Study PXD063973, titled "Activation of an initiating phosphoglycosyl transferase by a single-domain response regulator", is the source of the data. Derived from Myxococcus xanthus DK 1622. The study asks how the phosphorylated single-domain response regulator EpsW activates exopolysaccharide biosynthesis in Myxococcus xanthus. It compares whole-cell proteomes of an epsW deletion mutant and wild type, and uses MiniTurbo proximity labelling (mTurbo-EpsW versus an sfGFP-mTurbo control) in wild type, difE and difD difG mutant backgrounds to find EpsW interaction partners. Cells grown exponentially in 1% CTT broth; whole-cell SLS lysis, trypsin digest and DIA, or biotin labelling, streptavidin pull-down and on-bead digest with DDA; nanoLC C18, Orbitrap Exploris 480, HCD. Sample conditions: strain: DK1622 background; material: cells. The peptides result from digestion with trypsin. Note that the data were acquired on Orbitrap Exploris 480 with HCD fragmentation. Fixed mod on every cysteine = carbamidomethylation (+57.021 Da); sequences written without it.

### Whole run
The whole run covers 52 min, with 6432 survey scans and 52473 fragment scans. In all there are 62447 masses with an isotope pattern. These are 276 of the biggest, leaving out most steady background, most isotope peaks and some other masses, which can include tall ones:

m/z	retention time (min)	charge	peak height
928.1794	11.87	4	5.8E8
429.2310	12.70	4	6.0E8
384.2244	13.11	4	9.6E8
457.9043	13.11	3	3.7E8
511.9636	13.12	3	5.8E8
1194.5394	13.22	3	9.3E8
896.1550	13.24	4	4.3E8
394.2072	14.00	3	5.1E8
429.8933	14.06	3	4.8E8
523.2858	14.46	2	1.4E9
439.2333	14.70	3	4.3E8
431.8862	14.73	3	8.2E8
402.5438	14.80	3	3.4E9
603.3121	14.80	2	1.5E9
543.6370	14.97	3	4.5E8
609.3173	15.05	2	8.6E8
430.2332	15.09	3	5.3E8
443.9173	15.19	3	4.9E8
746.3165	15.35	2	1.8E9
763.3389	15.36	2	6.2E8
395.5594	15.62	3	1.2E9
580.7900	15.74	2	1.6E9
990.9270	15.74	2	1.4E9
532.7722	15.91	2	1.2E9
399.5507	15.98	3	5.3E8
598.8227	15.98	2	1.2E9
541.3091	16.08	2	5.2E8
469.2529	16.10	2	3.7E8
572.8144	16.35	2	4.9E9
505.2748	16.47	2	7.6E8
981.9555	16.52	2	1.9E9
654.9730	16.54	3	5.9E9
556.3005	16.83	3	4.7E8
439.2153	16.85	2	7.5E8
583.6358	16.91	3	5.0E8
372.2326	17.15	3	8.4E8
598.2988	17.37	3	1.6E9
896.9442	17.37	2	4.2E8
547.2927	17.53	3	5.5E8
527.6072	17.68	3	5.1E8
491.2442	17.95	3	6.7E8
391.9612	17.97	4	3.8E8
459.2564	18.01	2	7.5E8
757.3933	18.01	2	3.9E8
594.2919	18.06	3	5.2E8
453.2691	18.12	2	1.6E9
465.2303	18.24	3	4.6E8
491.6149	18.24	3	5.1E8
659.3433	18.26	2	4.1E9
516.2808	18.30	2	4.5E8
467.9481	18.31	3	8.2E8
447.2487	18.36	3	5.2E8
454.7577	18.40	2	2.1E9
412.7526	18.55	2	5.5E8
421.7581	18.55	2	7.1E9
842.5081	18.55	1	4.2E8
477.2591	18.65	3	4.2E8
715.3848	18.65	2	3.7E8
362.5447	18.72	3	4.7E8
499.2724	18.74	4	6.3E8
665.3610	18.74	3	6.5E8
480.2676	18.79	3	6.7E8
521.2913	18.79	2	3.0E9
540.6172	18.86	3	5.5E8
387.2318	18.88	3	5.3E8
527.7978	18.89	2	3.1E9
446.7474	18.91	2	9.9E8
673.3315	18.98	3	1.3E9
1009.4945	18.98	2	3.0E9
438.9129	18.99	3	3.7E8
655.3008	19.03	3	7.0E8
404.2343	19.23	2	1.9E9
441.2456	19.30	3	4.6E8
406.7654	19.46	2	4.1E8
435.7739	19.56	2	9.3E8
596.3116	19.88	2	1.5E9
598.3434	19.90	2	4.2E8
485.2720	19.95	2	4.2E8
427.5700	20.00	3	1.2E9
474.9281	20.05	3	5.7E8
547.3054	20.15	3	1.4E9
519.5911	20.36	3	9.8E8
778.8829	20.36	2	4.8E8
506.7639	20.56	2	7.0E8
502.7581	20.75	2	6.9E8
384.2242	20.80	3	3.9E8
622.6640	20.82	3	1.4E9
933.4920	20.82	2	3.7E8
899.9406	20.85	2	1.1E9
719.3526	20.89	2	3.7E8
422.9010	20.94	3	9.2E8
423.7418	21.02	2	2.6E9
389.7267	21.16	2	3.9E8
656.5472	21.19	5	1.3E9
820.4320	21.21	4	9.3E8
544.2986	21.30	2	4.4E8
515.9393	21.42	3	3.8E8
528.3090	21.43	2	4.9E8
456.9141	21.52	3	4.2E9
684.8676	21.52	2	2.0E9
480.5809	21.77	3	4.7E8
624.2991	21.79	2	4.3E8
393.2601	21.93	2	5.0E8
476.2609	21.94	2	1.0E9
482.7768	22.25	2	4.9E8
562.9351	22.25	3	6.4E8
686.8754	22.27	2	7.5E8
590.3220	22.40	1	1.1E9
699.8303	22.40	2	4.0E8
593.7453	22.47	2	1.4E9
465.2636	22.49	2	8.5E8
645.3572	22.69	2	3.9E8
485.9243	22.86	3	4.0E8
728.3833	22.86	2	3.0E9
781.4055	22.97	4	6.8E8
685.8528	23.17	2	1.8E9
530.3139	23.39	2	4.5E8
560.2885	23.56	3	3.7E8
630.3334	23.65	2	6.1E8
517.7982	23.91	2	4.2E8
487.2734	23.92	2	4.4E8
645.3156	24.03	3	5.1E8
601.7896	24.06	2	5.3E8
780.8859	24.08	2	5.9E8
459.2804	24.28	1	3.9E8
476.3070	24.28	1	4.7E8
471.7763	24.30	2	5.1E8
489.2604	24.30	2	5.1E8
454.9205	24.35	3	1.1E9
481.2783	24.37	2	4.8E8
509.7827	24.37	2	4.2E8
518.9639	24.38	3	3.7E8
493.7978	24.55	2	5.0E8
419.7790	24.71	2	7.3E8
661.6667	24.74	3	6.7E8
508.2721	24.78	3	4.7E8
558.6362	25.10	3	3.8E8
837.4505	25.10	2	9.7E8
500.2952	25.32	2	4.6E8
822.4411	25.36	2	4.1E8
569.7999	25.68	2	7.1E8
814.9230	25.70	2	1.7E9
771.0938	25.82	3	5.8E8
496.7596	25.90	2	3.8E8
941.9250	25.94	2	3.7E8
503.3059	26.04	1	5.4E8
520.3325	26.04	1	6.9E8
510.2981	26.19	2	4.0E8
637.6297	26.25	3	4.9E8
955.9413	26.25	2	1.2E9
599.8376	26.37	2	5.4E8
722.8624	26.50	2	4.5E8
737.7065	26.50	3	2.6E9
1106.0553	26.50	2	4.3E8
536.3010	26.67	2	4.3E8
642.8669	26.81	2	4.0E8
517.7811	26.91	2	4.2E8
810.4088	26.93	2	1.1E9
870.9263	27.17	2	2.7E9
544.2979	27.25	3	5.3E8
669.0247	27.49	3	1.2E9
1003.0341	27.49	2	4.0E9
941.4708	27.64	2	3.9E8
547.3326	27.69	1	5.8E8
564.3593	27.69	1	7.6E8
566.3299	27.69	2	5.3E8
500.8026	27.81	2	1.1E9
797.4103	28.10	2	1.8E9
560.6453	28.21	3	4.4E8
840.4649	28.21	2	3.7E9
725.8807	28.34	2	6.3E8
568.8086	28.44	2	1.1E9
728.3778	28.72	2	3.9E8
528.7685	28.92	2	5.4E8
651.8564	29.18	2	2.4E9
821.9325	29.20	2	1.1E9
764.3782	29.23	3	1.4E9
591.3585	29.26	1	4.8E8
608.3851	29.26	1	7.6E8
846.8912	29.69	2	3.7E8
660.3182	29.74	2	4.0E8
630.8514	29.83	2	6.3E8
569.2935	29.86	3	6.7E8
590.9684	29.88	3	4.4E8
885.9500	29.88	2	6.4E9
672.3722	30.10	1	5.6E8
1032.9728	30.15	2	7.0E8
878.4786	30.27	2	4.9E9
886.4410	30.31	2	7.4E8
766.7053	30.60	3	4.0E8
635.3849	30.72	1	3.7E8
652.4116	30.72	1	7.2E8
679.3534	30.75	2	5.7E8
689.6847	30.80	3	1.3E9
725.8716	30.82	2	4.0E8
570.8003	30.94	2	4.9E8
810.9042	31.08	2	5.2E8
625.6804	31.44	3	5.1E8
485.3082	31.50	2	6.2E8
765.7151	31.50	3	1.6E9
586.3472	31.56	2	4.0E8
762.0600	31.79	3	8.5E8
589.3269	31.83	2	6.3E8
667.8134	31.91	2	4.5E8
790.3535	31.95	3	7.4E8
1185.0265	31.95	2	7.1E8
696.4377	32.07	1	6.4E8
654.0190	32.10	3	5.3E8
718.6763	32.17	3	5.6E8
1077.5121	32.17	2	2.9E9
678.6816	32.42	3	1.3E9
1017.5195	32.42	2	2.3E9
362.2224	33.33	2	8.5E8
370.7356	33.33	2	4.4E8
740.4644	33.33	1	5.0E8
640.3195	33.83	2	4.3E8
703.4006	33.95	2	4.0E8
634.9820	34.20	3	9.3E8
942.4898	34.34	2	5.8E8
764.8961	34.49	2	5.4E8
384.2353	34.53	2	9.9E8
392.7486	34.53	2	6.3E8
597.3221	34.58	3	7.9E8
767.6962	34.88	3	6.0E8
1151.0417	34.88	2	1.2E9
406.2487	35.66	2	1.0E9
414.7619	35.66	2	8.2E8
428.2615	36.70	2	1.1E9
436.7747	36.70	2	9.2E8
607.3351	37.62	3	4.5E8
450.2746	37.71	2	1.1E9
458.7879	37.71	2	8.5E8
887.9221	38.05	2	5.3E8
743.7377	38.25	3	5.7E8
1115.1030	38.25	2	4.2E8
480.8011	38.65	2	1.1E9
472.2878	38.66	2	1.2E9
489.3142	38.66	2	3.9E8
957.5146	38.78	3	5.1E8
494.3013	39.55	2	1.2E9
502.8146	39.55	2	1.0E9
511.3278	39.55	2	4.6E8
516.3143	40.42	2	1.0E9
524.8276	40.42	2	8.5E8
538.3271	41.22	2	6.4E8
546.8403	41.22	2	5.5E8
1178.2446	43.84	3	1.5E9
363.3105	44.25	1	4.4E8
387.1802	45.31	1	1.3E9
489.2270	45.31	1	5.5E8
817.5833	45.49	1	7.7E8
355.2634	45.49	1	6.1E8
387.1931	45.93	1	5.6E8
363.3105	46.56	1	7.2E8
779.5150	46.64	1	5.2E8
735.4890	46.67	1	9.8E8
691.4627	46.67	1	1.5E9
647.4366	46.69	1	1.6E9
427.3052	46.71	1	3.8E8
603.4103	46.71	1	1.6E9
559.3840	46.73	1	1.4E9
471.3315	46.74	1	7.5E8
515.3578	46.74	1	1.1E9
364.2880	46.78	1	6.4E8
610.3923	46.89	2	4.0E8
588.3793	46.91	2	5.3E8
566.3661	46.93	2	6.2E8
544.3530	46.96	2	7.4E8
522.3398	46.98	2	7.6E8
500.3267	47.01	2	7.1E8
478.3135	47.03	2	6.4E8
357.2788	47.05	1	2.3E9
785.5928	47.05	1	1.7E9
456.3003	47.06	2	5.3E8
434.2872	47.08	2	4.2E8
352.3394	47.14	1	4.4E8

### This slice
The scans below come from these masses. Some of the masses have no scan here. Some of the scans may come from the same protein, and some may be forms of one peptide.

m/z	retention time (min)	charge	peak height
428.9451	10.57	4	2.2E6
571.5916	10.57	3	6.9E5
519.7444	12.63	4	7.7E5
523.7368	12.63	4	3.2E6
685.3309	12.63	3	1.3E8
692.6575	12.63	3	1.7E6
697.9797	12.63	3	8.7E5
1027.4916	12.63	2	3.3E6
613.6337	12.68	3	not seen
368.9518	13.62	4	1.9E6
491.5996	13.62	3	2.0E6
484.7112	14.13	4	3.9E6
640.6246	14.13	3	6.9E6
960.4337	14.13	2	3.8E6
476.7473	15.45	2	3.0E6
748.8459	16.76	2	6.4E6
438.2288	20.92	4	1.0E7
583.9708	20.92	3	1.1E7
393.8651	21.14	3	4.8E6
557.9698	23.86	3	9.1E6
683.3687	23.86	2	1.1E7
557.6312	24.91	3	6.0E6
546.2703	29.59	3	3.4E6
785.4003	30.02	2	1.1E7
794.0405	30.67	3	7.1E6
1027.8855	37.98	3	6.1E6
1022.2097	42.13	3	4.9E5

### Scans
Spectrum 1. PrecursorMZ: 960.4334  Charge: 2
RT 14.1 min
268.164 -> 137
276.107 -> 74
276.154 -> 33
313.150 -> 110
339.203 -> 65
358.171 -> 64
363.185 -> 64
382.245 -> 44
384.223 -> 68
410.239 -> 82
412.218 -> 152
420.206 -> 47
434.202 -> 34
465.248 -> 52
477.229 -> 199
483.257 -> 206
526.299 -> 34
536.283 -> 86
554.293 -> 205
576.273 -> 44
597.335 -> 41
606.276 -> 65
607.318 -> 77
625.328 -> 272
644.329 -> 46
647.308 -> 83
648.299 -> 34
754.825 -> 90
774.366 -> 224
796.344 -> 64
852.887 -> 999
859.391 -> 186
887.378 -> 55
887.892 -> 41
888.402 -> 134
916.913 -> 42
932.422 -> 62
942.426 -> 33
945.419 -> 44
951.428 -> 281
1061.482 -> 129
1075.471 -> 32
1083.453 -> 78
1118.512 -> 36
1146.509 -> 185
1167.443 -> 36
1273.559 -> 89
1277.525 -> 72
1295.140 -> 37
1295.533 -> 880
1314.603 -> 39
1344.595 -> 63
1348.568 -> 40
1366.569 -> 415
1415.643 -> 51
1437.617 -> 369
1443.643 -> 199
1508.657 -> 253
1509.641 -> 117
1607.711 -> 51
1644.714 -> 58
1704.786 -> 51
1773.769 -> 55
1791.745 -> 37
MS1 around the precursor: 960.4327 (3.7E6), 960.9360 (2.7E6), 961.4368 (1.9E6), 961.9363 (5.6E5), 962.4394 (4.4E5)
Assigned peaks: y2 = 276.154, y3 = 363.185, y4 = 420.206, y5 = 477.229, y6 = 606.276, y8 = 774.366, y10 = 932.422, y11 = 1061.482, y13 = 1295.533, y14 = 1366.569, y15 = 1437.617, y16 = 1508.657, y16++ = 754.825, y17 = 1607.711, y18 = 1704.786, y18++ = 852.887, y19++ = 888.402, y20++ = 916.913, b4 = 313.150, b5 = 412.218, b6 = 483.257, b7 = 554.293, b8 = 625.328, b10 = 859.391, b12 = 1075.471, b13 = 1146.509, b15 = 1314.603, b16 = 1443.643, b19 = 1644.714, b20 = 1773.769, y13-H2O = 1277.525, y14-H2O = 1348.568, b6-H2O = 465.248, b7-H2O = 536.283, b8-H2O = 607.318, a5 = 384.223, a7 = 526.299, a8 = 597.335, a13 = 1118.512, a16 = 1415.643, p-H2O++ = 951.428, APV internal = 268.164, APVA internal = 339.203, PVAAA internal = 410.239
ID: SGAPVAAAPDESAPAEGGSEK with a sodium ion in place of a proton (+21.982 Da); the site is not settled
Reliability: high, 90%

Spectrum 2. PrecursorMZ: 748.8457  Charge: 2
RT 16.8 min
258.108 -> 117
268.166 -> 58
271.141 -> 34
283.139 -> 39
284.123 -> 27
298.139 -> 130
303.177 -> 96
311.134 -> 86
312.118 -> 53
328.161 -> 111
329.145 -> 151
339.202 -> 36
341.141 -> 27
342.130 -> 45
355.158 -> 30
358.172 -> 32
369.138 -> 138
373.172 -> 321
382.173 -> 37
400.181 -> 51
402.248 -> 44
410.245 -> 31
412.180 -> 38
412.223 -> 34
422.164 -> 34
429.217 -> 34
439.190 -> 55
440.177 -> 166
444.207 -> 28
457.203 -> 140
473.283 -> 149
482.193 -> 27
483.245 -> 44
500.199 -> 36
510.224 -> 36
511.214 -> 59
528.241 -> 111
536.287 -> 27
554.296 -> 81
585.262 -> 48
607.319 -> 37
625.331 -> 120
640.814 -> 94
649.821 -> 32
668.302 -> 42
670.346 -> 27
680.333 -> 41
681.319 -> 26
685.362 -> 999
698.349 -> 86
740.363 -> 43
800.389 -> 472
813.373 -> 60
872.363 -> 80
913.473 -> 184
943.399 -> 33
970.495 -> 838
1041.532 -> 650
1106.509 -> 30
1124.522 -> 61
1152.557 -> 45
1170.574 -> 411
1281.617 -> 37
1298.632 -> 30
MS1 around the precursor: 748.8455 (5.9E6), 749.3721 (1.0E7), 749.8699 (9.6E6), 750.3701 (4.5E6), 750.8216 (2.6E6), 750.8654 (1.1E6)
Relative to scan 1, this peptide measures about 423.18 Da lighter. Shared peaks include scan 1's b5, b7 and b8. Moved by the same mass: that scan's y13 to 872.363 (y9 here), y14 to 943.399 (y10 here).
Assigned peaks: y4 = 373.172, y5 = 444.207, y9 = 872.363, y10 = 943.399, b5 = 412.223, b7 = 554.296, b8 = 625.331, b13 = 1124.522, y3-H2O = 258.108, y4-H2O = 355.158, b7-H2O = 536.287, b8-H2O = 607.319, b13-H2O = 1106.509
ID: SGAPVAAAPDESAPAEG
Reliability: high, 90%

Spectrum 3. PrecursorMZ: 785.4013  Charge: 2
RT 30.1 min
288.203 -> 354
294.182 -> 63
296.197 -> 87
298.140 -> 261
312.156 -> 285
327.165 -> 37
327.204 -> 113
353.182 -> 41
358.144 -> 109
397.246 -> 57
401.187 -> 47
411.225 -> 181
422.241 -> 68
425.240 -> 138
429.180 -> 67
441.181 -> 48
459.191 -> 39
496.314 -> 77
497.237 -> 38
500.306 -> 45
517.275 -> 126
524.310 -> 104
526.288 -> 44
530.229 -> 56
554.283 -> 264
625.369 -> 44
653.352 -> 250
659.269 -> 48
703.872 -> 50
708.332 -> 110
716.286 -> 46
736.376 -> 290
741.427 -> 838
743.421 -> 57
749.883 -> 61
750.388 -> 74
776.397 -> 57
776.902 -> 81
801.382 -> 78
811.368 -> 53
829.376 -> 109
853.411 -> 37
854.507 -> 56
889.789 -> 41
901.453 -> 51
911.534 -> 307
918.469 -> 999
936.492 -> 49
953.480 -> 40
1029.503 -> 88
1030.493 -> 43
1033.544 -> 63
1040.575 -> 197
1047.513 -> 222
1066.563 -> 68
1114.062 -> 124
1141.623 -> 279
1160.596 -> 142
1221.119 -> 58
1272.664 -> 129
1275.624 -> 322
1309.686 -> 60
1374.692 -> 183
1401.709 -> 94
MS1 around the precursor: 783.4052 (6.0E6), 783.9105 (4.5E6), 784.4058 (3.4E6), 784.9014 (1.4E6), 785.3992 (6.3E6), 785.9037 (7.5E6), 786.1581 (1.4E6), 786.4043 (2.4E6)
Assigned peaks: y2 = 288.203, y7 = 741.427, y8 = 854.507, y9 = 911.534, y10 = 1040.575, y11 = 1141.623, y12 = 1272.664, y13 = 1401.709, y14++ = 749.883, b3 = 298.140, b4 = 429.180, b5 = 530.229, b6 = 659.269, b7 = 716.286, b8 = 829.376, b8-H2O = 811.368, a4 = 401.187, a8 = 801.382, p-H2O++ = 776.397, PEM internal = 358.144, PEMT internal = 459.191, y14++ 13C = 750.388, p-H2O++ 13C = 776.902
ID: APEMTEGLPGALDLR
Reliability: very high, 99%

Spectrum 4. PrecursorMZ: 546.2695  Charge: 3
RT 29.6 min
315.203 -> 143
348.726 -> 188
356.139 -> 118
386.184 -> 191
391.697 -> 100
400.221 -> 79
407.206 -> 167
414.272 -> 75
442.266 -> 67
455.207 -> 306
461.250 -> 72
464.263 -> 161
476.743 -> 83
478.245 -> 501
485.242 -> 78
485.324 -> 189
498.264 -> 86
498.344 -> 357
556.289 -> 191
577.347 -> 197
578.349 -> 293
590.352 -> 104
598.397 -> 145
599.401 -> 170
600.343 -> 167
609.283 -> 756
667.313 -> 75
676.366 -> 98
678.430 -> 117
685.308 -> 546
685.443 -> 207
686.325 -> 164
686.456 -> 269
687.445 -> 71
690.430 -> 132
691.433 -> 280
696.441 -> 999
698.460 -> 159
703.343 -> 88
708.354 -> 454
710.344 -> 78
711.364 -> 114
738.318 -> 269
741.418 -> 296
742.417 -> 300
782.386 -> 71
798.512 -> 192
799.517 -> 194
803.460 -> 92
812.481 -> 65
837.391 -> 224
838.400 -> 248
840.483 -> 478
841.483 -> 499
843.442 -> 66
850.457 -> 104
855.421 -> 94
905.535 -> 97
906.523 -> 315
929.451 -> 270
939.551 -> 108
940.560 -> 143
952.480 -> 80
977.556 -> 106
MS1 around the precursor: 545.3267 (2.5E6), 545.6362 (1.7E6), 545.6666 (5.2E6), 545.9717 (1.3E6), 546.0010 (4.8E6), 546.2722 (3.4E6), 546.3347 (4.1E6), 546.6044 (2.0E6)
Assigned peaks: y3 = 407.206, y4 = 478.245, y5 = 609.283, y6 = 708.354, y7 = 855.421, y8 = 952.480, y8++ = 476.743, b3 = 386.184, b4 = 485.242, b5 = 556.289, b7 = 782.386, b7++ = 391.697, b8 = 929.451, y7-NH3 = 838.400, b6-H2O = 667.313
ID: THFVAEPFVMATMR
Reliability: very high, 99%
Probable second peptide in the scan: KLGVVDEVVPTPILR/3 at m/z 545.67, with y6 = 696.441, b7 = 741.418, b8 = 840.483, b9 = 939.551

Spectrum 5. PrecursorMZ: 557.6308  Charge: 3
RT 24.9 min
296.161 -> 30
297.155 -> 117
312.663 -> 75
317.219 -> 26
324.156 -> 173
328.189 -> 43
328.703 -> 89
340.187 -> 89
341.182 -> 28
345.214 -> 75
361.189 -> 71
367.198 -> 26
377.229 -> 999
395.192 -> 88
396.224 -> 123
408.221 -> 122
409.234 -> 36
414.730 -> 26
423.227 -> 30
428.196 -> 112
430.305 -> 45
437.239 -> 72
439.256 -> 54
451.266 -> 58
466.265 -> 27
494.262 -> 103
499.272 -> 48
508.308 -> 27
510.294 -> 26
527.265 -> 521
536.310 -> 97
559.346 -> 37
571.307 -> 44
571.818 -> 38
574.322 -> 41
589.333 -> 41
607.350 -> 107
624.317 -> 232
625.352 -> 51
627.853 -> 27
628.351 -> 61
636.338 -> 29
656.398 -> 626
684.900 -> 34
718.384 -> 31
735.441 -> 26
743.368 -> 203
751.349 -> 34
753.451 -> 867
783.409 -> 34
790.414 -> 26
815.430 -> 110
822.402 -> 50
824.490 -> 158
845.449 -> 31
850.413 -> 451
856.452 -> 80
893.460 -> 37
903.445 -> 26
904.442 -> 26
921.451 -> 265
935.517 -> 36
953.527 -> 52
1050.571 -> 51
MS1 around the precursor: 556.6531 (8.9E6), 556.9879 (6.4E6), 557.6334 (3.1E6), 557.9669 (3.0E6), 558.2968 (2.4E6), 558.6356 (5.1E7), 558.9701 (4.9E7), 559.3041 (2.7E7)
Assigned peaks: y3 = 345.214, y5 = 589.333, y6 = 718.384, y7 = 815.430, y7++ = 408.221, b6 = 628.351, b7 = 743.368, b8 = 856.452, y3-NH3 = 328.189
ID: GTLRAEDIPEMIPTK
Reliability: high, 90%

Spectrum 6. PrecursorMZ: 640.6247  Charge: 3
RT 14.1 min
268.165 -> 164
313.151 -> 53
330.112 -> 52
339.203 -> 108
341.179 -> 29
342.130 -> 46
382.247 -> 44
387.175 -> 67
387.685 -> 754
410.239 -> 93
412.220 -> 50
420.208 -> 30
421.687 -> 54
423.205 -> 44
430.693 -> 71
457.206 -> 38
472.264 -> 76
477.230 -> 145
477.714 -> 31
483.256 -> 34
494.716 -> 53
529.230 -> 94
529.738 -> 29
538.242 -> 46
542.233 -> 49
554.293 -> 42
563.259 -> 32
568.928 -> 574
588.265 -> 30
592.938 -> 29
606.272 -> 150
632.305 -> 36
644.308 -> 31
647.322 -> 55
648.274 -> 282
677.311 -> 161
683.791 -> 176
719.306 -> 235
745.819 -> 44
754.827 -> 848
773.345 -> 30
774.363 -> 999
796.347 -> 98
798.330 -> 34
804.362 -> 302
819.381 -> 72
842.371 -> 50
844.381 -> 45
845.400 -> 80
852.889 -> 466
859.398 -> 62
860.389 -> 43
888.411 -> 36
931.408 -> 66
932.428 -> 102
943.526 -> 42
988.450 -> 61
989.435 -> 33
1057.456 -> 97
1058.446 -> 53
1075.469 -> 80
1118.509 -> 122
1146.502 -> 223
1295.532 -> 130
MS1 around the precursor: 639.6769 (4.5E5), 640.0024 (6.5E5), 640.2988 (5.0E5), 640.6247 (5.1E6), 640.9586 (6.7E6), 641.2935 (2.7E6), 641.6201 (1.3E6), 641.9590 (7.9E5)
Same neutral mass as scan 1, in a different charge state and at about the same time. Recurring here: that scan's y5, y6, y8, y10, y13, y16++, y18++ and y19++.
Assigned peaks: y4 = 420.208, y5 = 477.230, y6 = 606.272, y7 = 677.311, y8 = 774.363, y8++ = 387.685, y9 = 845.400, y9++ = 423.205, y10 = 932.428, y13 = 1295.532, y13++ = 648.274, y14++ = 683.791, y15++ = 719.306, y16++ = 754.827, y17++ = 804.362, y18++ = 852.889, y18+++ = 568.928, y19++ = 888.411, b4 = 313.151, b5 = 412.220, b6 = 483.256, b7 = 554.293, b10 = 859.398, b12 = 1075.469, b13 = 1146.502, y6-H2O = 588.265, y16-H2O++ = 745.819, y18-NH3++ = 844.381, b12-H2O = 1057.456, a13 = 1118.509, APV internal = 268.165, APVA internal = 339.203, PVAAA internal = 410.239
ID: SGAPVAAAPDESAPAEGGSEK plus a sodium ion in place of a proton (+21.982 Da), site not determined
Reliability: high, 90%

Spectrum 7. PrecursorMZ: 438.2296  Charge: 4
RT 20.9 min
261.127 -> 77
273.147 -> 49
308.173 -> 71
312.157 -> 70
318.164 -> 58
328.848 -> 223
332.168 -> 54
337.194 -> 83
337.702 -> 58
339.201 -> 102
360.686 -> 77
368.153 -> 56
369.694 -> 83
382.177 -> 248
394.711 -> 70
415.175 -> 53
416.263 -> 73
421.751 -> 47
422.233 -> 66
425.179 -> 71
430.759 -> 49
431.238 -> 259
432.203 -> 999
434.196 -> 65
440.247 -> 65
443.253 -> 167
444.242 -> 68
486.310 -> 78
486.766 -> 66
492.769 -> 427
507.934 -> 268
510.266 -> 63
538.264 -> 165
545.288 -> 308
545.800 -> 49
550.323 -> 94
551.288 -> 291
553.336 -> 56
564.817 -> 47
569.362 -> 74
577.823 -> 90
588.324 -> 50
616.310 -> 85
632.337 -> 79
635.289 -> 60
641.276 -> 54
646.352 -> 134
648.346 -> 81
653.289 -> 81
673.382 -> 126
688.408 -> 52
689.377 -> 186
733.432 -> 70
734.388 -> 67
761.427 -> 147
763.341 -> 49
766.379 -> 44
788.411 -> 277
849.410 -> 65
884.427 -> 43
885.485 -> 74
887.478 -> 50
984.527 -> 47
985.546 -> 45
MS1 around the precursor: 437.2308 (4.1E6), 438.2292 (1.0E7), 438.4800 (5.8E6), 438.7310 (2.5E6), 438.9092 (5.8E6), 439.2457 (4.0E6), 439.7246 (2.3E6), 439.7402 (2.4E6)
Assigned peaks: y3 = 432.203, y4 = 545.288, y4++ = 273.147, y5 = 673.382, y5++ = 337.194, y6 = 788.411, y6++ = 394.711, y7 = 887.478, y7++ = 444.242, y8 = 984.527, y8++ = 492.769, y8+++ = 328.848, y10++ = 577.823, y11++ = 646.352, y11+++ = 431.238, y13+++ = 507.934, b6 = 653.289, b7 = 766.379, y3-NH3 = 415.175, b3-H2O = 312.157, HGL internal = 308.173, TEHG internal = 425.179, PVDKL internal = 553.336
ID: DLTEHGLPVDKLPCR
Reliability: very high, 99%

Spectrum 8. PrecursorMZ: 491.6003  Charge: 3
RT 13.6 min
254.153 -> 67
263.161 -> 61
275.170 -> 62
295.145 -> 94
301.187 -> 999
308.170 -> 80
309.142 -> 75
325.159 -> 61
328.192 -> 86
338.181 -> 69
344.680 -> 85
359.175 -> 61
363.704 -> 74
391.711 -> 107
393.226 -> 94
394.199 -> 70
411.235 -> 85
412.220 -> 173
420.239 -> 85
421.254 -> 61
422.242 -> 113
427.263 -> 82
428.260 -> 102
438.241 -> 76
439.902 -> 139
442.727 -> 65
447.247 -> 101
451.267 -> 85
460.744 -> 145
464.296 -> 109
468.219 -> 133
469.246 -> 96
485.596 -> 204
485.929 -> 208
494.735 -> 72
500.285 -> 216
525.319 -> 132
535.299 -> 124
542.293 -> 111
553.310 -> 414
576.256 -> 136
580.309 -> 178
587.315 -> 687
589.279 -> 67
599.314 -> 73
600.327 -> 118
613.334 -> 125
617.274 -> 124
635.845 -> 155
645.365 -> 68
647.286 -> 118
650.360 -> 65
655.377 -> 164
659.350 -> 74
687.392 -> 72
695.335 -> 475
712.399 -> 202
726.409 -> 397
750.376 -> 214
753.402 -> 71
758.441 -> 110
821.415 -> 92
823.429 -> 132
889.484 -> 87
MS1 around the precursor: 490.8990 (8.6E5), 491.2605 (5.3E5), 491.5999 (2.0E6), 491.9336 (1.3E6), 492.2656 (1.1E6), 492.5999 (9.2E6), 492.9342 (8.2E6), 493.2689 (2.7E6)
Assigned peaks: y2 = 338.181, y3 = 451.267, y4 = 580.309, y5 = 695.335, y6 = 823.429, y6++ = 412.220, y7++ = 460.744, b5 = 553.310, b6 = 650.360, b8++ = 447.247, b3-H2O = 325.159, b5-H2O = 535.299, b8-H2O++ = 438.241, p-H2O+++ = 485.596, p-NH3+++ = 485.929, RPLP internal = 464.296
ID: EGRPLPKDELYR
Reliability: very high, 99%

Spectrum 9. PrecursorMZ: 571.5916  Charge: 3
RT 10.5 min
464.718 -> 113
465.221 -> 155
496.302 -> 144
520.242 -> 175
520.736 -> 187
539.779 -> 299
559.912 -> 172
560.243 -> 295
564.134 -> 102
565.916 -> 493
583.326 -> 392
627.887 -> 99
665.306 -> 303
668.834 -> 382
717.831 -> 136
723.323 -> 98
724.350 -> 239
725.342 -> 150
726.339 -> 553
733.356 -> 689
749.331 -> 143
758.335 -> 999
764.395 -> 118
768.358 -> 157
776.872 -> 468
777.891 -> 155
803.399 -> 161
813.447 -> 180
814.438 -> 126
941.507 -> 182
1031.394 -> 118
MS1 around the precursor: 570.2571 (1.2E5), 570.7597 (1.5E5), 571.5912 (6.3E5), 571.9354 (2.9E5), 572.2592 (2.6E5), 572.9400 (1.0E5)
Assigned peaks: y4 = 496.302, y5 = 583.326, y7 = 813.447, y8 = 941.507, y9++ = 539.779, y12++ = 668.834, y13++ = 733.356, y14++ = 776.872, y13-H2O++ = 724.350, y14-NH3++ = 768.358, p-NH3+++ = 565.916
ID: CSEGNSHQMVSHALR
Reliability: very high, 99%

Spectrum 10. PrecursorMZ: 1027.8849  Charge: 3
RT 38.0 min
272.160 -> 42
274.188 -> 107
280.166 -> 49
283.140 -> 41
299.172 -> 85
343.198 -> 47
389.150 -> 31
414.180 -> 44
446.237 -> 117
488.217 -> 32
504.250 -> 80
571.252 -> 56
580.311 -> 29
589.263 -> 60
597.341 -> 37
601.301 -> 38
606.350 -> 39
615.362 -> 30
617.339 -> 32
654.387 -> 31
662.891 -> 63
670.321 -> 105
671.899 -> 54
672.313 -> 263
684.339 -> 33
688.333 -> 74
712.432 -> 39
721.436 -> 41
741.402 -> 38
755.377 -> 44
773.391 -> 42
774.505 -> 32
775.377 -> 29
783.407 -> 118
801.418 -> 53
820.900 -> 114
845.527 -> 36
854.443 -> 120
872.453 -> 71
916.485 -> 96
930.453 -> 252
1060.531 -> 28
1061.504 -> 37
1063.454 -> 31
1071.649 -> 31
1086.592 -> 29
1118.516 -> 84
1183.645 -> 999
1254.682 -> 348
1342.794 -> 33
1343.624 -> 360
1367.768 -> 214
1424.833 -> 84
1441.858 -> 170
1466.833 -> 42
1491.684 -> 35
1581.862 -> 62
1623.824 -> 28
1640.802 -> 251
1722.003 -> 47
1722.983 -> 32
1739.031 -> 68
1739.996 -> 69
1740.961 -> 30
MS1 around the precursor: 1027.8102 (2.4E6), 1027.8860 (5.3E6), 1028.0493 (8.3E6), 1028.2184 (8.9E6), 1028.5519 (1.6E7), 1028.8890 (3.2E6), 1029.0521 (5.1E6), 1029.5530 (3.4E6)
Assigned peaks: y2 = 274.188, y4 = 504.250, y8 = 930.453, y9 = 1061.504, y10 = 1118.516, y12 = 1343.624, y12++ = 672.313, y15 = 1640.802, y15++ = 820.900, b3 = 299.172, b6 = 597.341, b12++ = 615.362, b13 = 1342.794, b13++ = 671.899, b14 = 1441.858, b14++ = 721.436, b17 = 1739.031, b6-NH3 = 580.311, b12-H2O++ = 606.350, b13-H2O++ = 662.891, b14-NH3 = 1424.833, b14-H2O++ = 712.432, b17-NH3 = 1722.003, PQG internal = 283.140, PQGM internal = 414.180
ID: QAVQGIAPLHITLVPSLPQGMPLTDDDVR
Reliability: high, 90%

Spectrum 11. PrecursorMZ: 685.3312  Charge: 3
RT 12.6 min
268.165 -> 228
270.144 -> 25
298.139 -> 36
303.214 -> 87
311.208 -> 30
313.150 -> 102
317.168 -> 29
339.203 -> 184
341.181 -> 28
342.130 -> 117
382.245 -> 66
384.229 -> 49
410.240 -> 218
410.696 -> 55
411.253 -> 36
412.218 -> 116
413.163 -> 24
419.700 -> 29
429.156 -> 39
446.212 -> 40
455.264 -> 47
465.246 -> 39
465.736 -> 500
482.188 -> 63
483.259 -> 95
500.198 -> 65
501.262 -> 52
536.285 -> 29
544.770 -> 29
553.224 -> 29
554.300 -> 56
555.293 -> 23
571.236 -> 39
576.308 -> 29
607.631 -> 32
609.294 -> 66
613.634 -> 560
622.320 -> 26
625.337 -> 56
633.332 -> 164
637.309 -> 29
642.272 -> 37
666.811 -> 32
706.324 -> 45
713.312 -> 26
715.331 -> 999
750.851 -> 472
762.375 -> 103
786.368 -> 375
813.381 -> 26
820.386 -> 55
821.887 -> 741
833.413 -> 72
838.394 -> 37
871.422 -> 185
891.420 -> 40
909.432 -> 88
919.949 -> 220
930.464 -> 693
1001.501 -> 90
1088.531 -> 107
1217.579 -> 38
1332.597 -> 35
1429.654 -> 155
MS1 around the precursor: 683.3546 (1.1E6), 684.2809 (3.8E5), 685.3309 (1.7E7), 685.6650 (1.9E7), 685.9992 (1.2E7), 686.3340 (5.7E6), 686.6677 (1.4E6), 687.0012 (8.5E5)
Relative to scan 2, this peptide measures about 557.29 Da heavier. Recurring here: that scan's b5 and b8. Moved by the same mass: scan 2's y4 to 930.464 (y9 here), y5 to 1001.501 (y10 here), y9 to 1429.654 (y14 here).
Assigned peaks: y2 = 303.214, y5 = 576.308, y6 = 633.332, y6++ = 317.168, y7 = 762.375, y8 = 833.413, y9 = 930.464, y9++ = 465.736, y10 = 1001.501, y11 = 1088.531, y11++ = 544.770, y12 = 1217.579, y12++ = 609.294, y13 = 1332.597, y13++ = 666.811, y14 = 1429.654, y14++ = 715.331, y15++ = 750.851, y16++ = 786.368, y17++ = 821.887, y18++ = 871.422, y19++ = 919.949, y19+++ = 613.634, b4 = 313.150, b5 = 412.218, b6 = 483.259, b8 = 625.337, y14-H2O++ = 706.324, y17-NH3++ = 813.381, b6-H2O = 465.246, b7-H2O = 536.285, a6 = 455.264, APV internal = 268.165, PAE internal = 298.139, APVA internal = 339.203, PDE internal = 342.130, PVAAA internal = 410.240, PDESA internal = 500.198
ID: SGAPVAAAPDESAPAEGGSEKR
Reliability: very high, 99%

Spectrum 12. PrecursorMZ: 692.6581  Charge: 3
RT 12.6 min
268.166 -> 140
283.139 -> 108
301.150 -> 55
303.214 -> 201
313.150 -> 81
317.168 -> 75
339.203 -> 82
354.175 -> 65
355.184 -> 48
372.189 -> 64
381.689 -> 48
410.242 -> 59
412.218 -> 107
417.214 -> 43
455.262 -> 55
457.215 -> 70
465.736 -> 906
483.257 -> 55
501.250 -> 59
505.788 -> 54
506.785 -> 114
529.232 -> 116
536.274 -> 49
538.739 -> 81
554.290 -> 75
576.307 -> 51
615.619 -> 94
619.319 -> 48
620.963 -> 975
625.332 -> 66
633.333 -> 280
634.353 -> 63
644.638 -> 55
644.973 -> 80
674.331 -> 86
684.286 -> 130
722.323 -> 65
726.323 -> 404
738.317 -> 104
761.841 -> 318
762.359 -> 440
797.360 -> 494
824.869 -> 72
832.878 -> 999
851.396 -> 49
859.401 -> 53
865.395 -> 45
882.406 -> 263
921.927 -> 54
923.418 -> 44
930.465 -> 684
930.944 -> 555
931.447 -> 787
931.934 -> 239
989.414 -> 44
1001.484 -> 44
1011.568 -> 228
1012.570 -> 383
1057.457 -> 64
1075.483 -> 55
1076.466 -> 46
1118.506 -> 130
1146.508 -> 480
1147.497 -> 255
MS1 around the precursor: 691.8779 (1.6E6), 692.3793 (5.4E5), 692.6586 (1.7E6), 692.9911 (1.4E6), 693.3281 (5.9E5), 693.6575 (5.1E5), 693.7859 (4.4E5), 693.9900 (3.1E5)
Relative to scan 11, the neutral mass is about 21.98 Da heavier. Shared peaks include scan 11's y2, y5, y6, y6++, y7, y9, y9++ and y10. Moved by the same mass, divided by the ion's charge: that scan's y14++ to 726.323, y15++ to 761.841, y16++ to 797.360, y17++ to 832.878, y18++ to 882.406.
Assigned peaks: y2 = 303.214, y5 = 576.307, y6 = 633.333, y6++ = 317.168, y7 = 762.359, y7++ = 381.689, y8++ = 417.214, y9 = 930.465, y9++ = 465.736, y10 = 1001.484, y10++ = 501.250, y14++ = 726.323, y15++ = 761.841, y16++ = 797.360, y17++ = 832.878, y18++ = 882.406, y19++ = 930.944, y19+++ = 620.963, y20+++ = 644.638, b4 = 313.150, b5 = 412.218, b6 = 483.257, b7 = 554.290, b8 = 625.332, b10 = 859.401, b12 = 1075.483, b13 = 1146.508, y9-NH3++ = 457.215, y19-H2O++ = 921.927, b7-H2O = 536.274, b12-H2O = 1057.457, a6 = 455.262, a13 = 1118.506, APV internal = 268.166, APVA internal = 339.203, PVAAA internal = 410.242, y20+++ 13C = 644.973, y19++ 13C = 931.447
ID: SGAPVAAAPDESAPAEGGSEKR with a sodium ion in place of a proton (+21.982 Da); the site is not settled
Reliability: high, 90%

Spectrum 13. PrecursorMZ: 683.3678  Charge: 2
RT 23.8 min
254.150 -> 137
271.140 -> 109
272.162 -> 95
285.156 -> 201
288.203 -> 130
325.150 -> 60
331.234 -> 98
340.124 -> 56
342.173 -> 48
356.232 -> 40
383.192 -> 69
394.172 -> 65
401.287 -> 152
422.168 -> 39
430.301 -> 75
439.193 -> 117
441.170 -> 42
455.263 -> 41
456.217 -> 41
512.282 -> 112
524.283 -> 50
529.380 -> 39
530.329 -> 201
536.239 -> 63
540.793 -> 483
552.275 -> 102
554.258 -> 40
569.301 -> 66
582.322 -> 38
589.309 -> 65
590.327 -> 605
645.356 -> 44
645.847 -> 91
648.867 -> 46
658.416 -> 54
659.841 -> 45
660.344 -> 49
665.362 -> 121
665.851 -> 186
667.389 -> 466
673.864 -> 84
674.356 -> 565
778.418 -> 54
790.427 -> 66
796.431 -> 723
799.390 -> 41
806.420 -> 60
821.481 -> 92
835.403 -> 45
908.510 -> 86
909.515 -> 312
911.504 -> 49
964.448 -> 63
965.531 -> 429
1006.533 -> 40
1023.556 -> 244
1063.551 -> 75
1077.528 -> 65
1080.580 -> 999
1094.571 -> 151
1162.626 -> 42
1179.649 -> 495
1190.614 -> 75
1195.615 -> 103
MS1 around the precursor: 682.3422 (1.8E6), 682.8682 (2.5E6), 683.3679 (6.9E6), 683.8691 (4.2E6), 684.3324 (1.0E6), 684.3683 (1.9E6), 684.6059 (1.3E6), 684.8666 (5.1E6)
Assigned peaks: y3 = 331.234, y4 = 430.301, y5 = 529.380, y6 = 658.416, y7 = 821.481, y8 = 908.510, y9 = 965.531, y10 = 1094.571, y11 = 1195.615, b3 = 272.162, y10-NH3 = 1077.528, y11-H2O++ = 589.309, y12-H2O++ = 645.847, b3-H2O = 254.150, b4-H2O = 383.192, p-H2O++ = 674.356
ID: GLTEGSYEVVIAK
Reliability: very high, 99%

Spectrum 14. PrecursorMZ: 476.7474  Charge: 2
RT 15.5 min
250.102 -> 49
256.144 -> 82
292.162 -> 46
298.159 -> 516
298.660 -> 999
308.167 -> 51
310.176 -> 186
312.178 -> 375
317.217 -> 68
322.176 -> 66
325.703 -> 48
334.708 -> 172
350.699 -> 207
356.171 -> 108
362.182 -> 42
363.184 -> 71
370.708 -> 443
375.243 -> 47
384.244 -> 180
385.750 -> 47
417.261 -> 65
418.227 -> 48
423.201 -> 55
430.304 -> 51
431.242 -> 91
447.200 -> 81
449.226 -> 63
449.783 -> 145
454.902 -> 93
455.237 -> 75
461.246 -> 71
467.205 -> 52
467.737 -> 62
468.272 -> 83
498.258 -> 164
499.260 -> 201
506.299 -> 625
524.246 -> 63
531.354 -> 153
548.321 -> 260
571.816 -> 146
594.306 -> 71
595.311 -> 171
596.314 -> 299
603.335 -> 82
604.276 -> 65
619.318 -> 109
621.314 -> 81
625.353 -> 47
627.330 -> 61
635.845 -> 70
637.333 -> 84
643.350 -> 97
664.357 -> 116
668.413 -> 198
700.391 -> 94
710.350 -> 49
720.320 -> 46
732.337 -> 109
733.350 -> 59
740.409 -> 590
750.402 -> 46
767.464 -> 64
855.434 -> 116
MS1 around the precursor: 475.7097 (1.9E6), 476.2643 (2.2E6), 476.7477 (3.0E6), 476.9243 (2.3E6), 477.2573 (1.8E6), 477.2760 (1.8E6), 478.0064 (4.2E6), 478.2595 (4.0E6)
Assigned peaks: y2 = 310.176, y4 = 506.299, y5 = 643.350, y6 = 740.409, y6++ = 370.708, y7 = 855.434, b4 = 447.200, p-H2O++ = 467.737, PHPV internal = 431.242, PHPVY internal = 594.306
ID: PDPHPVYK
Reliability: very high, 99%

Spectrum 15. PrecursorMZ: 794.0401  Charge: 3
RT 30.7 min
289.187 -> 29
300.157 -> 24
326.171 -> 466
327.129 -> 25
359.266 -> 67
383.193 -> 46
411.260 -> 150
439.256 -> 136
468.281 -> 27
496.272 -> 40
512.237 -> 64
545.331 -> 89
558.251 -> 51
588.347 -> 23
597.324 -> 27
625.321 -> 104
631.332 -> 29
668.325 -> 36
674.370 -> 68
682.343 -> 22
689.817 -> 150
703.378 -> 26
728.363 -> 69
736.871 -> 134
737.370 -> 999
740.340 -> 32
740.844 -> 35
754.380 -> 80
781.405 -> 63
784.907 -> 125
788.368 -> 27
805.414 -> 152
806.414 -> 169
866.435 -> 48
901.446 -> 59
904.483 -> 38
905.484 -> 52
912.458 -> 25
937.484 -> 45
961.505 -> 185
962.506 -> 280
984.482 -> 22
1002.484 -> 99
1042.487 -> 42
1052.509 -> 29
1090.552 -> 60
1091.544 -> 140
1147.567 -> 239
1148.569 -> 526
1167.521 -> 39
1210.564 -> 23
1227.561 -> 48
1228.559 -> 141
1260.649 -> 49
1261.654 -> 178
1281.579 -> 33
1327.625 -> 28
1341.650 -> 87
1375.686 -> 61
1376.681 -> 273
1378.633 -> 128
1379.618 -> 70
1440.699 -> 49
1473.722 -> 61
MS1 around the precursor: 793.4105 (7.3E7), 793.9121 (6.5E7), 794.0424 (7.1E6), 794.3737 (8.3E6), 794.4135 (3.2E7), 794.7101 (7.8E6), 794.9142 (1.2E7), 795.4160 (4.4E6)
Assigned peaks: y3 = 289.187, y5 = 588.347, y6 = 703.378, y7 = 866.435, y8 = 937.484, y9 = 1052.509, y10 = 1167.521, y11 = 1281.579, y12 = 1378.633, y12++ = 689.817, y13++ = 740.340, b5 = 558.251, b7 = 754.380, b8 = 901.446, b9 = 1002.484, b9-H2O = 984.482, p-NH3+++ = 788.368, y13++ 13C = 740.844
ID: DAQKDPVFTPNDDAYDWLAAK
Reliability: high, 90%
Probable second peptide in the scan: LPDLGEGVMEGELVK/2 at m/z 793.41, with b3 = 326.171, y3 = 359.266, b4 = 439.256, y5 = 545.331, b6 = 625.321, y6 = 674.370, b7 = 682.343, b8 = 781.405, y7 = 805.414, y8 = 904.483, y9 = 961.505, y11 = 1147.567, b12 = 1227.561, y12 = 1260.649

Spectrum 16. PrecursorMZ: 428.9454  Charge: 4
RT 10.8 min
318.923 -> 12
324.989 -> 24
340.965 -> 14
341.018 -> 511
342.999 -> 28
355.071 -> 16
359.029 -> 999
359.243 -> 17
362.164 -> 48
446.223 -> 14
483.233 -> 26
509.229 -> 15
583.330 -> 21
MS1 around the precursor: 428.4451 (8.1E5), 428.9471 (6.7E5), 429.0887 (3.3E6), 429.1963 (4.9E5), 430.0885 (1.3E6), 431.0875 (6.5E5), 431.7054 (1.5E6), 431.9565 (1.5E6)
Assigned peaks: y3 = 359.243, y5 = 583.330, y12+++ = 446.223
ID: CSEGNSHQMVSHALR
Reliability: low, 60%
Also possible: something else (low, 40%)

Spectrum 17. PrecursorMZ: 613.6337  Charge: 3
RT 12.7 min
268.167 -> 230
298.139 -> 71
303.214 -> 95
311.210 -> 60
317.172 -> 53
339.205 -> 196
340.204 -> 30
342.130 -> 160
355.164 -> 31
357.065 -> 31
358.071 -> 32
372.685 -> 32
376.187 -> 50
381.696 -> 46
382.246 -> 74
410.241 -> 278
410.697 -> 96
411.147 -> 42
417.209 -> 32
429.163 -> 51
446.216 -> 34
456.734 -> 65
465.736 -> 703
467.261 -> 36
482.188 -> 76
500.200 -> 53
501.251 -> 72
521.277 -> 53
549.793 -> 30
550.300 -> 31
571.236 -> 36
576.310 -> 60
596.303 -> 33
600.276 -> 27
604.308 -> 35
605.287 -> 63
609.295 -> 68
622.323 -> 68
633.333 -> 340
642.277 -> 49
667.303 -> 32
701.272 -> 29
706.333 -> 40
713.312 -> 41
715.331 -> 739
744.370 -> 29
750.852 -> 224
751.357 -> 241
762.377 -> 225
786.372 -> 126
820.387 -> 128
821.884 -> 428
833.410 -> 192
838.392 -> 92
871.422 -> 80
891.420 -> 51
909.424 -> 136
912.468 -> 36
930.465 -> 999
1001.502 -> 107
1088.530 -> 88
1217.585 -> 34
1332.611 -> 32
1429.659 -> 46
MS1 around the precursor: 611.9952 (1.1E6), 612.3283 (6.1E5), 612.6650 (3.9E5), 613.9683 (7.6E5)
Against scan 11, the neutral mass is about 215.09 Da lighter. The peaks in common include that scan's y12++, y13, y14, y14++, y15++, y16++, y17++ and y18++. Moved by the same mass: that scan's b6 to 268.167 (b3 here), b8 to 410.241 (b5 here).
Assigned peaks: y2 = 303.214, y5 = 576.310, y6 = 633.333, y6++ = 317.172, y7 = 762.377, y7++ = 381.696, y8 = 833.410, y8++ = 417.209, y9 = 930.465, y9++ = 465.736, y10 = 1001.502, y10++ = 501.251, y11 = 1088.530, y12 = 1217.585, y12++ = 609.295, y13 = 1332.611, y14 = 1429.659, y14++ = 715.331, y15++ = 750.852, y16++ = 786.372, y17++ = 821.884, y18++ = 871.422, b3 = 268.167, b4 = 339.205, b5 = 410.241, b7 = 622.323, b8 = 751.357, b9 = 838.392, b10 = 909.424, y7-H2O = 744.370, y7-H2O++ = 372.685, y9-H2O = 912.468, y9-H2O++ = 456.734, y12-H2O++ = 600.276, y14-H2O++ = 706.333, b7-H2O = 604.308, b9-H2O = 820.387, b10-H2O = 891.420, a4 = 311.210, a5 = 382.246, PAE internal = 298.139, PDE internal = 342.130, AAPD internal = 355.164, PDES internal = 429.163, PDESA internal = 500.200
ID: PVAAAPDESAPAEGGSEKR
Reliability: very high, 99%

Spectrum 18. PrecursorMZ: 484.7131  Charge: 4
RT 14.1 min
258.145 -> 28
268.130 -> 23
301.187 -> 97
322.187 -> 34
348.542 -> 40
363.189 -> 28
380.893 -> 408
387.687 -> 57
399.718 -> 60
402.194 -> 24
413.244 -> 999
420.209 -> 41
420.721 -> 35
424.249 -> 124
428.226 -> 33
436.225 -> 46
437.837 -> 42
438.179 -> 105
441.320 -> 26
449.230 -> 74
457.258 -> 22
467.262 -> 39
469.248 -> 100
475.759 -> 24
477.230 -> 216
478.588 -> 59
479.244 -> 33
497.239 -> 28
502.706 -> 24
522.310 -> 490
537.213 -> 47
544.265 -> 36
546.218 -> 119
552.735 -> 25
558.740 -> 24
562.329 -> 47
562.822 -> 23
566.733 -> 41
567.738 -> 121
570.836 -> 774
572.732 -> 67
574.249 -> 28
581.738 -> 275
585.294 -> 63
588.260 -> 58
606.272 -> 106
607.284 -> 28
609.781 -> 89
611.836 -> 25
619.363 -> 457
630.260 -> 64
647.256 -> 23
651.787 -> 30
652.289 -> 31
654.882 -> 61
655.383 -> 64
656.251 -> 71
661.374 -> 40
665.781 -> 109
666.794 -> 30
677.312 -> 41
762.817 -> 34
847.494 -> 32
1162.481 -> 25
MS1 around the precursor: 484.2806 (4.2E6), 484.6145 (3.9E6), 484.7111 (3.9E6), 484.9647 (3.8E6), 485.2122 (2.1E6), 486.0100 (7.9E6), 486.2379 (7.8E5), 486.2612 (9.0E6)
Assigned peaks: y3 = 363.189, y4 = 420.209, y5 = 477.230, y6 = 606.272, y7 = 677.312, y8++ = 387.687, y13++ = 656.251, y16++ = 762.817, b13 = 1162.481, y2-H2O = 258.145, y4-H2O = 402.194, y6-H2O = 588.260, y13-H2O++ = 647.256
ID: SGAPVAAAPDESAPAEGGSEK, carrying a potassium ion in place of a proton (+37.956 Da) at an undetermined site
Reliability: low, 40%
Also possible: something else (low, 60%)

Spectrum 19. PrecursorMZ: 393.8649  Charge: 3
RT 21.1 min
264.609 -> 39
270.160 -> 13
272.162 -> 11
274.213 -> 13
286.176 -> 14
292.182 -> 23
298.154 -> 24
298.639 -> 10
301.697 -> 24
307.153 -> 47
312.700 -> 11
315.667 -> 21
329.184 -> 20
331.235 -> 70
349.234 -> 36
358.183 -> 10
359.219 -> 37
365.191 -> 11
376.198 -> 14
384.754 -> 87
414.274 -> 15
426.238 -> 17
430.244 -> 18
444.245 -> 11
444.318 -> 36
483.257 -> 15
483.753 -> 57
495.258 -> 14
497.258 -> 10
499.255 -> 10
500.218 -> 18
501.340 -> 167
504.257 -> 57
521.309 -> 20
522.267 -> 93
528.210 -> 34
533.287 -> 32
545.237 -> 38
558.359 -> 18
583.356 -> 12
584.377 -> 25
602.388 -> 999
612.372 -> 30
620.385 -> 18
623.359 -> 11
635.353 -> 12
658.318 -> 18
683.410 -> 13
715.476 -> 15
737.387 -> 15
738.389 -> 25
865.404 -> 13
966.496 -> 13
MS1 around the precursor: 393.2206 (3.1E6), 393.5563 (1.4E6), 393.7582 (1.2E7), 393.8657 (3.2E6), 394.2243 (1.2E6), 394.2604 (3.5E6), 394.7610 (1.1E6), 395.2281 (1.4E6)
Assigned peaks: y4 = 522.267, y5 = 635.353, y7 = 865.404, y8++ = 497.258, b4 = 545.237, b5 = 658.318, y3-NH3 = 376.198, y4-H2O = 504.257, b2-NH3 = 298.154, b4-NH3 = 528.210, b4-NH3++ = 264.609
ID: WKDDLEFAR
Reliability: high, 90%

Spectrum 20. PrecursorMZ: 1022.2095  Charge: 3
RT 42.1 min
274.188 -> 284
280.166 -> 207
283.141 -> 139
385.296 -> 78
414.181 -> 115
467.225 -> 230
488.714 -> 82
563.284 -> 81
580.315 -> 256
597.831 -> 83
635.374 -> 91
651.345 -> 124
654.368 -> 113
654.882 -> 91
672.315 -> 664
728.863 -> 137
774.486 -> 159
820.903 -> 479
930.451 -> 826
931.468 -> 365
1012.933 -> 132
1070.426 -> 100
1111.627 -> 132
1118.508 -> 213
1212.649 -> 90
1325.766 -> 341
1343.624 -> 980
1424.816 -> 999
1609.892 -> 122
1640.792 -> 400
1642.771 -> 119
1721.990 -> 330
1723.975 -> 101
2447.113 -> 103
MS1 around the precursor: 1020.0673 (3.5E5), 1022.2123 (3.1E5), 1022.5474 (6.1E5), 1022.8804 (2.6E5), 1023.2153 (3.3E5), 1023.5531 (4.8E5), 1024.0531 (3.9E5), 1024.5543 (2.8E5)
Relative to scan 10, the neutral mass is about 17.03 Da lighter. Shared peaks include that scan's y2, y8, y10, y12, y12++, y15 and y15++. Shifted by that mass: that scan's b6 to 580.315, b13 to 1325.766, b14 to 1424.816, b17 to 1721.990.
Assigned peaks: y2 = 274.188, y8 = 930.451, y10 = 1118.508, y12 = 1343.624, y12++ = 672.315, y13++ = 728.863, y15 = 1640.792, y15++ = 820.903, b5 = 467.225, b6 = 580.315, b7 = 651.345, b11 = 1111.627, b13 = 1325.766, b14 = 1424.816, b17 = 1721.990, b6-NH3 = 563.284, b12-H2O++ = 597.831, b13-H2O++ = 654.368, PQG internal = 283.141, PQGM internal = 414.181
ID: (-17.03)-QAVQGIAPLHITLVPSLPQGMPLTDDDVR
Reliability: high, 90%

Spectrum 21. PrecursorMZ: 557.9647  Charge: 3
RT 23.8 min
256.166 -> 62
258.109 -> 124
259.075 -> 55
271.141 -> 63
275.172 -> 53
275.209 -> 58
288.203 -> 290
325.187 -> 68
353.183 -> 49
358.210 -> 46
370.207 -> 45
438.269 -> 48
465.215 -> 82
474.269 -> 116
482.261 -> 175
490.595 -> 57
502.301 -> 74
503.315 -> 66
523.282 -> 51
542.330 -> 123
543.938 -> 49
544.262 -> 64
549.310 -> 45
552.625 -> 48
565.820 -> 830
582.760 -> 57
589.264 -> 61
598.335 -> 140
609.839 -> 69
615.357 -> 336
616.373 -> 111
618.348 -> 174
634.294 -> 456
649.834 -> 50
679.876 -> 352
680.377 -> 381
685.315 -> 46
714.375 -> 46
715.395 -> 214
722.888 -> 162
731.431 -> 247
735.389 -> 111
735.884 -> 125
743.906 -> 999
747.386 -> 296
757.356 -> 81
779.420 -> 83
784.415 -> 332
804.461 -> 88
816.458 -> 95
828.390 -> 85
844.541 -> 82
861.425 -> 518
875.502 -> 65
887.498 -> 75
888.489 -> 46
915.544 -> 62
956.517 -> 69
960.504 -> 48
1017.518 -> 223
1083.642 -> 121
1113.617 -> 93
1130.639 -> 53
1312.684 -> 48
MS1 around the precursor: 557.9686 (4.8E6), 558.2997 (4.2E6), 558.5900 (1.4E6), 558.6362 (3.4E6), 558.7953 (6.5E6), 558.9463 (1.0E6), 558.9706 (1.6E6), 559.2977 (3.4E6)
Assigned peaks: y9 = 1130.639, y9++ = 565.820, y10++ = 615.357, y11++ = 679.876, y12++ = 715.395, y13++ = 743.906, y14++ = 779.420, y9-NH3 = 1113.617, y13-NH3++ = 735.389, GAE internal = 258.109, y11++ 13C = 680.377, y13-NH3++ 13C = 735.884
ID: NAGAEVPYTILRPDR
Reliability: high, 90%
Probable second peptide in the scan: VGVNLCADLR/2 at m/z 558.80, with b3 = 256.166, y2 = 288.203, b4 = 370.207, y4 = 474.269, y6 = 747.386, y7 = 861.425, y9 = 1017.518

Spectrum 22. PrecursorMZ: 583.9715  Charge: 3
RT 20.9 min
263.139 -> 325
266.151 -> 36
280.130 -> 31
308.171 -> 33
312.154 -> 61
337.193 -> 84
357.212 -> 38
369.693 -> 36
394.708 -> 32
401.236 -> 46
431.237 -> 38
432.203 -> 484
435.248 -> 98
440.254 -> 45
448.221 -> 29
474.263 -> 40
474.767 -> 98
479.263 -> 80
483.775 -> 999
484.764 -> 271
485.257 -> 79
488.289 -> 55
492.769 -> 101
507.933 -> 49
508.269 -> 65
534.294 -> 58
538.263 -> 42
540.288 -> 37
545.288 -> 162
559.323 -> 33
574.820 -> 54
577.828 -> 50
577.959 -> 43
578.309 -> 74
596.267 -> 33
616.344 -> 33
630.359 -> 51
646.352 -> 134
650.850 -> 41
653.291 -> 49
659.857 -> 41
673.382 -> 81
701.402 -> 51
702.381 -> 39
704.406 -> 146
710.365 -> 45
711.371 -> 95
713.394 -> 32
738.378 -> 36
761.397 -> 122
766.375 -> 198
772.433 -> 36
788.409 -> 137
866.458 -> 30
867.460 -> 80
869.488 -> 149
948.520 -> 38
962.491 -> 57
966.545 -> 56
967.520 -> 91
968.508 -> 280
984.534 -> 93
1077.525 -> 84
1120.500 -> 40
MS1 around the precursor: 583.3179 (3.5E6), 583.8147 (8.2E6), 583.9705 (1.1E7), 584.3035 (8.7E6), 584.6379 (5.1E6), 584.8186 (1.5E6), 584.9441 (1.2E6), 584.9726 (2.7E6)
The same neutral mass as scan 7, in a different charge state and at about the same time. Shared peaks include that scan's y5, y5++, y6, y6++, y8, y8++, y11++ and y13+++.
Assigned peaks: y3 = 432.203, y4 = 545.288, y5 = 673.382, y5++ = 337.193, y6 = 788.409, y6++ = 394.708, y8 = 984.534, y8++ = 492.769, y11++ = 646.352, y13++ = 761.397, y13+++ = 507.933, b5 = 596.267, b6 = 653.291, b7 = 766.375, b9 = 962.491, b10 = 1077.525, b12++ = 659.857, b3-H2O = 312.154, b12-H2O++ = 650.850, a7 = 738.378, HGL internal = 308.171, DKL internal = 357.212, PVDK internal = 440.254, y13+++ 13C = 508.269
ID: DLTEHGLPVDKLPCR
Reliability: very high, 99%

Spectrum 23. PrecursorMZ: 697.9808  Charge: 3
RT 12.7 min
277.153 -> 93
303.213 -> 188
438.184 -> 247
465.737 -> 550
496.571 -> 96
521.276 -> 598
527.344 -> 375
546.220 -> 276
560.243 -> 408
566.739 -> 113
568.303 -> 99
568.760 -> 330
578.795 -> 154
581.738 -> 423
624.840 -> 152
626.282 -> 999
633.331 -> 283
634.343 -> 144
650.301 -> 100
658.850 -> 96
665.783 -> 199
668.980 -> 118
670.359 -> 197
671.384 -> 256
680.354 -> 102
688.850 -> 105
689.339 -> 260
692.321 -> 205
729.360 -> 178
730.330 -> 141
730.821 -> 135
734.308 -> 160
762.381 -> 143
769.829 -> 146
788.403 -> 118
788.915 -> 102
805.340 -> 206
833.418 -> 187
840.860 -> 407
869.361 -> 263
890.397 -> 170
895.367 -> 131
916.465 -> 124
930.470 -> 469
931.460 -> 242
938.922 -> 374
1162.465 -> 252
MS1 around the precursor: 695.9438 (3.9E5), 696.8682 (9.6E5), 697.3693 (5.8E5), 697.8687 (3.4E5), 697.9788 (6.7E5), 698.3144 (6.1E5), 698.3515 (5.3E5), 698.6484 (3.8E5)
Relative to scan 11, the neutral mass is about 37.95 Da heavier. Shared peaks include scan 11's y2, y6, y7, y8, y9 and y9++. Moved by the same mass, divided by the ion's charge: that scan's y14++ to 734.308, y15++ to 769.829, y16++ to 805.340, y17++ to 840.860, y18++ to 890.397.
Assigned peaks: y2 = 303.213, y6 = 633.331, y7 = 762.381, y8 = 833.418, y9 = 930.470, y9++ = 465.737, y14++ = 734.308, y15++ = 769.829, y16++ = 805.340, y17++ = 840.860, y18++ = 890.397, y19++ = 938.922, y19+++ = 626.282, b13 = 1162.465
ID: SGAPVAAAPDESAPAEGGSEKR and a calcium ion in place of two protons (+37.947 Da), position not fixed by the fragments
Reliability: high, 90%

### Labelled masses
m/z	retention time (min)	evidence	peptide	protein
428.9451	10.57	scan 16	CSEGNSHQMVSHALR (uncertain)	Lipoxygenase family protein (Q1DBH9), if the peptide is right
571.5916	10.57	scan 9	CSEGNSHQMVSHALR	Lipoxygenase family protein (Q1DBH9)
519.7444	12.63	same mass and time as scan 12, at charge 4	SGAPVAAAPDESAPAEGGSEKR, carrying a sodium ion in place of a proton (+21.982 Da) at an undetermined site	recA
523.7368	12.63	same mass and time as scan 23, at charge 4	SGAPVAAAPDESAPAEGGSEKR and a calcium ion in place of two protons (+37.947 Da), position not fixed by the fragments	recA
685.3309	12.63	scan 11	SGAPVAAAPDESAPAEGGSEKR	recA
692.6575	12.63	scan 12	SGAPVAAAPDESAPAEGGSEKR plus a sodium ion in place of a proton (+21.982 Da), site not determined	recA
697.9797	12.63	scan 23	SGAPVAAAPDESAPAEGGSEKR, carrying a calcium ion in place of two protons (+37.947 Da) at an undetermined site	recA
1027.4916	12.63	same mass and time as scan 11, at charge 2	SGAPVAAAPDESAPAEGGSEKR	recA
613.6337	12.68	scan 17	PVAAAPDESAPAEGGSEKR	recA
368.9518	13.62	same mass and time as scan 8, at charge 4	EGRPLPKDELYR	Lipoxygenase family protein (Q1DBH9)
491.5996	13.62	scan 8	EGRPLPKDELYR	Lipoxygenase family protein (Q1DBH9)
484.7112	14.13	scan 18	SGAPVAAAPDESAPAEGGSEK with a potassium ion in place of a proton (+37.956 Da) (unlocalised) (only a guess)	recA, if the peptide is right
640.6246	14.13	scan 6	SGAPVAAAPDESAPAEGGSEK with a sodium ion in place of a proton (+21.982 Da) (unlocalised)	recA
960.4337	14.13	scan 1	SGAPVAAAPDESAPAEGGSEK with a sodium ion in place of a proton (+21.982 Da); the site is not settled	recA
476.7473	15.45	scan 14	PDPHPVYK	Lipoxygenase family protein (Q1DBH9)
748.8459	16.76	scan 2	SGAPVAAAPDESAPAEG	recA
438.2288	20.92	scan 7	DLTEHGLPVDKLPCR	Lipoxygenase family protein (Q1DBH9)
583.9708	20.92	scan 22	DLTEHGLPVDKLPCR	Lipoxygenase family protein (Q1DBH9)
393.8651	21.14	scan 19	WKDDLEFAR	Lipoxygenase family protein (Q1DBH9)
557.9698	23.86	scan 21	NAGAEVPYTILRPDR	Lipoxygenase family protein (Q1DBH9)
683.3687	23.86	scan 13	GLTEGSYEVVIAK	Lipoxygenase family protein (Q1DBH9)
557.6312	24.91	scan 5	GTLRAEDIPEMIPTK	Lipoxygenase family protein (Q1DBH9)
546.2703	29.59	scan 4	THFVAEPFVMATMR	Lipoxygenase family protein (Q1DBH9)
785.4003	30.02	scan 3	APEMTEGLPGALDLR	Lipoxygenase family protein (Q1DBH9)
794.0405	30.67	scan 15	DAQKDPVFTPNDDAYDWLAAK	Lipoxygenase family protein (Q1DBH9)
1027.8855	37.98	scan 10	QAVQGIAPLHITLVPSLPQGMPLTDDDVR	Lipoxygenase family protein (Q1DBH9)
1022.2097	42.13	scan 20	(-17.03)-QAVQGIAPLHITLVPSLPQGMPLTDDDVR	Lipoxygenase family protein (Q1DBH9)

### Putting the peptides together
- Scans 1, 2, 6, 11, 12, 17 and 23: 4 peptides of Protein RecA (recA, Q1DCH8). These scans cover residues 335-356 of its 363 residues. Scan 18 may belong here too.
- Scans 3, 4, 5, 7, 8, 9, 10, 13, 14, 15, 19, 20, 21 and 22: 12 peptides of Lipoxygenase family protein (MXAN_1744, Q1DBH9). These scans cover residues 145-184, 222-259, 330-350, 355-383, 386-393, 512-526, 579-593 and 654-668 of its 675 residues. Scan 16 may belong here too.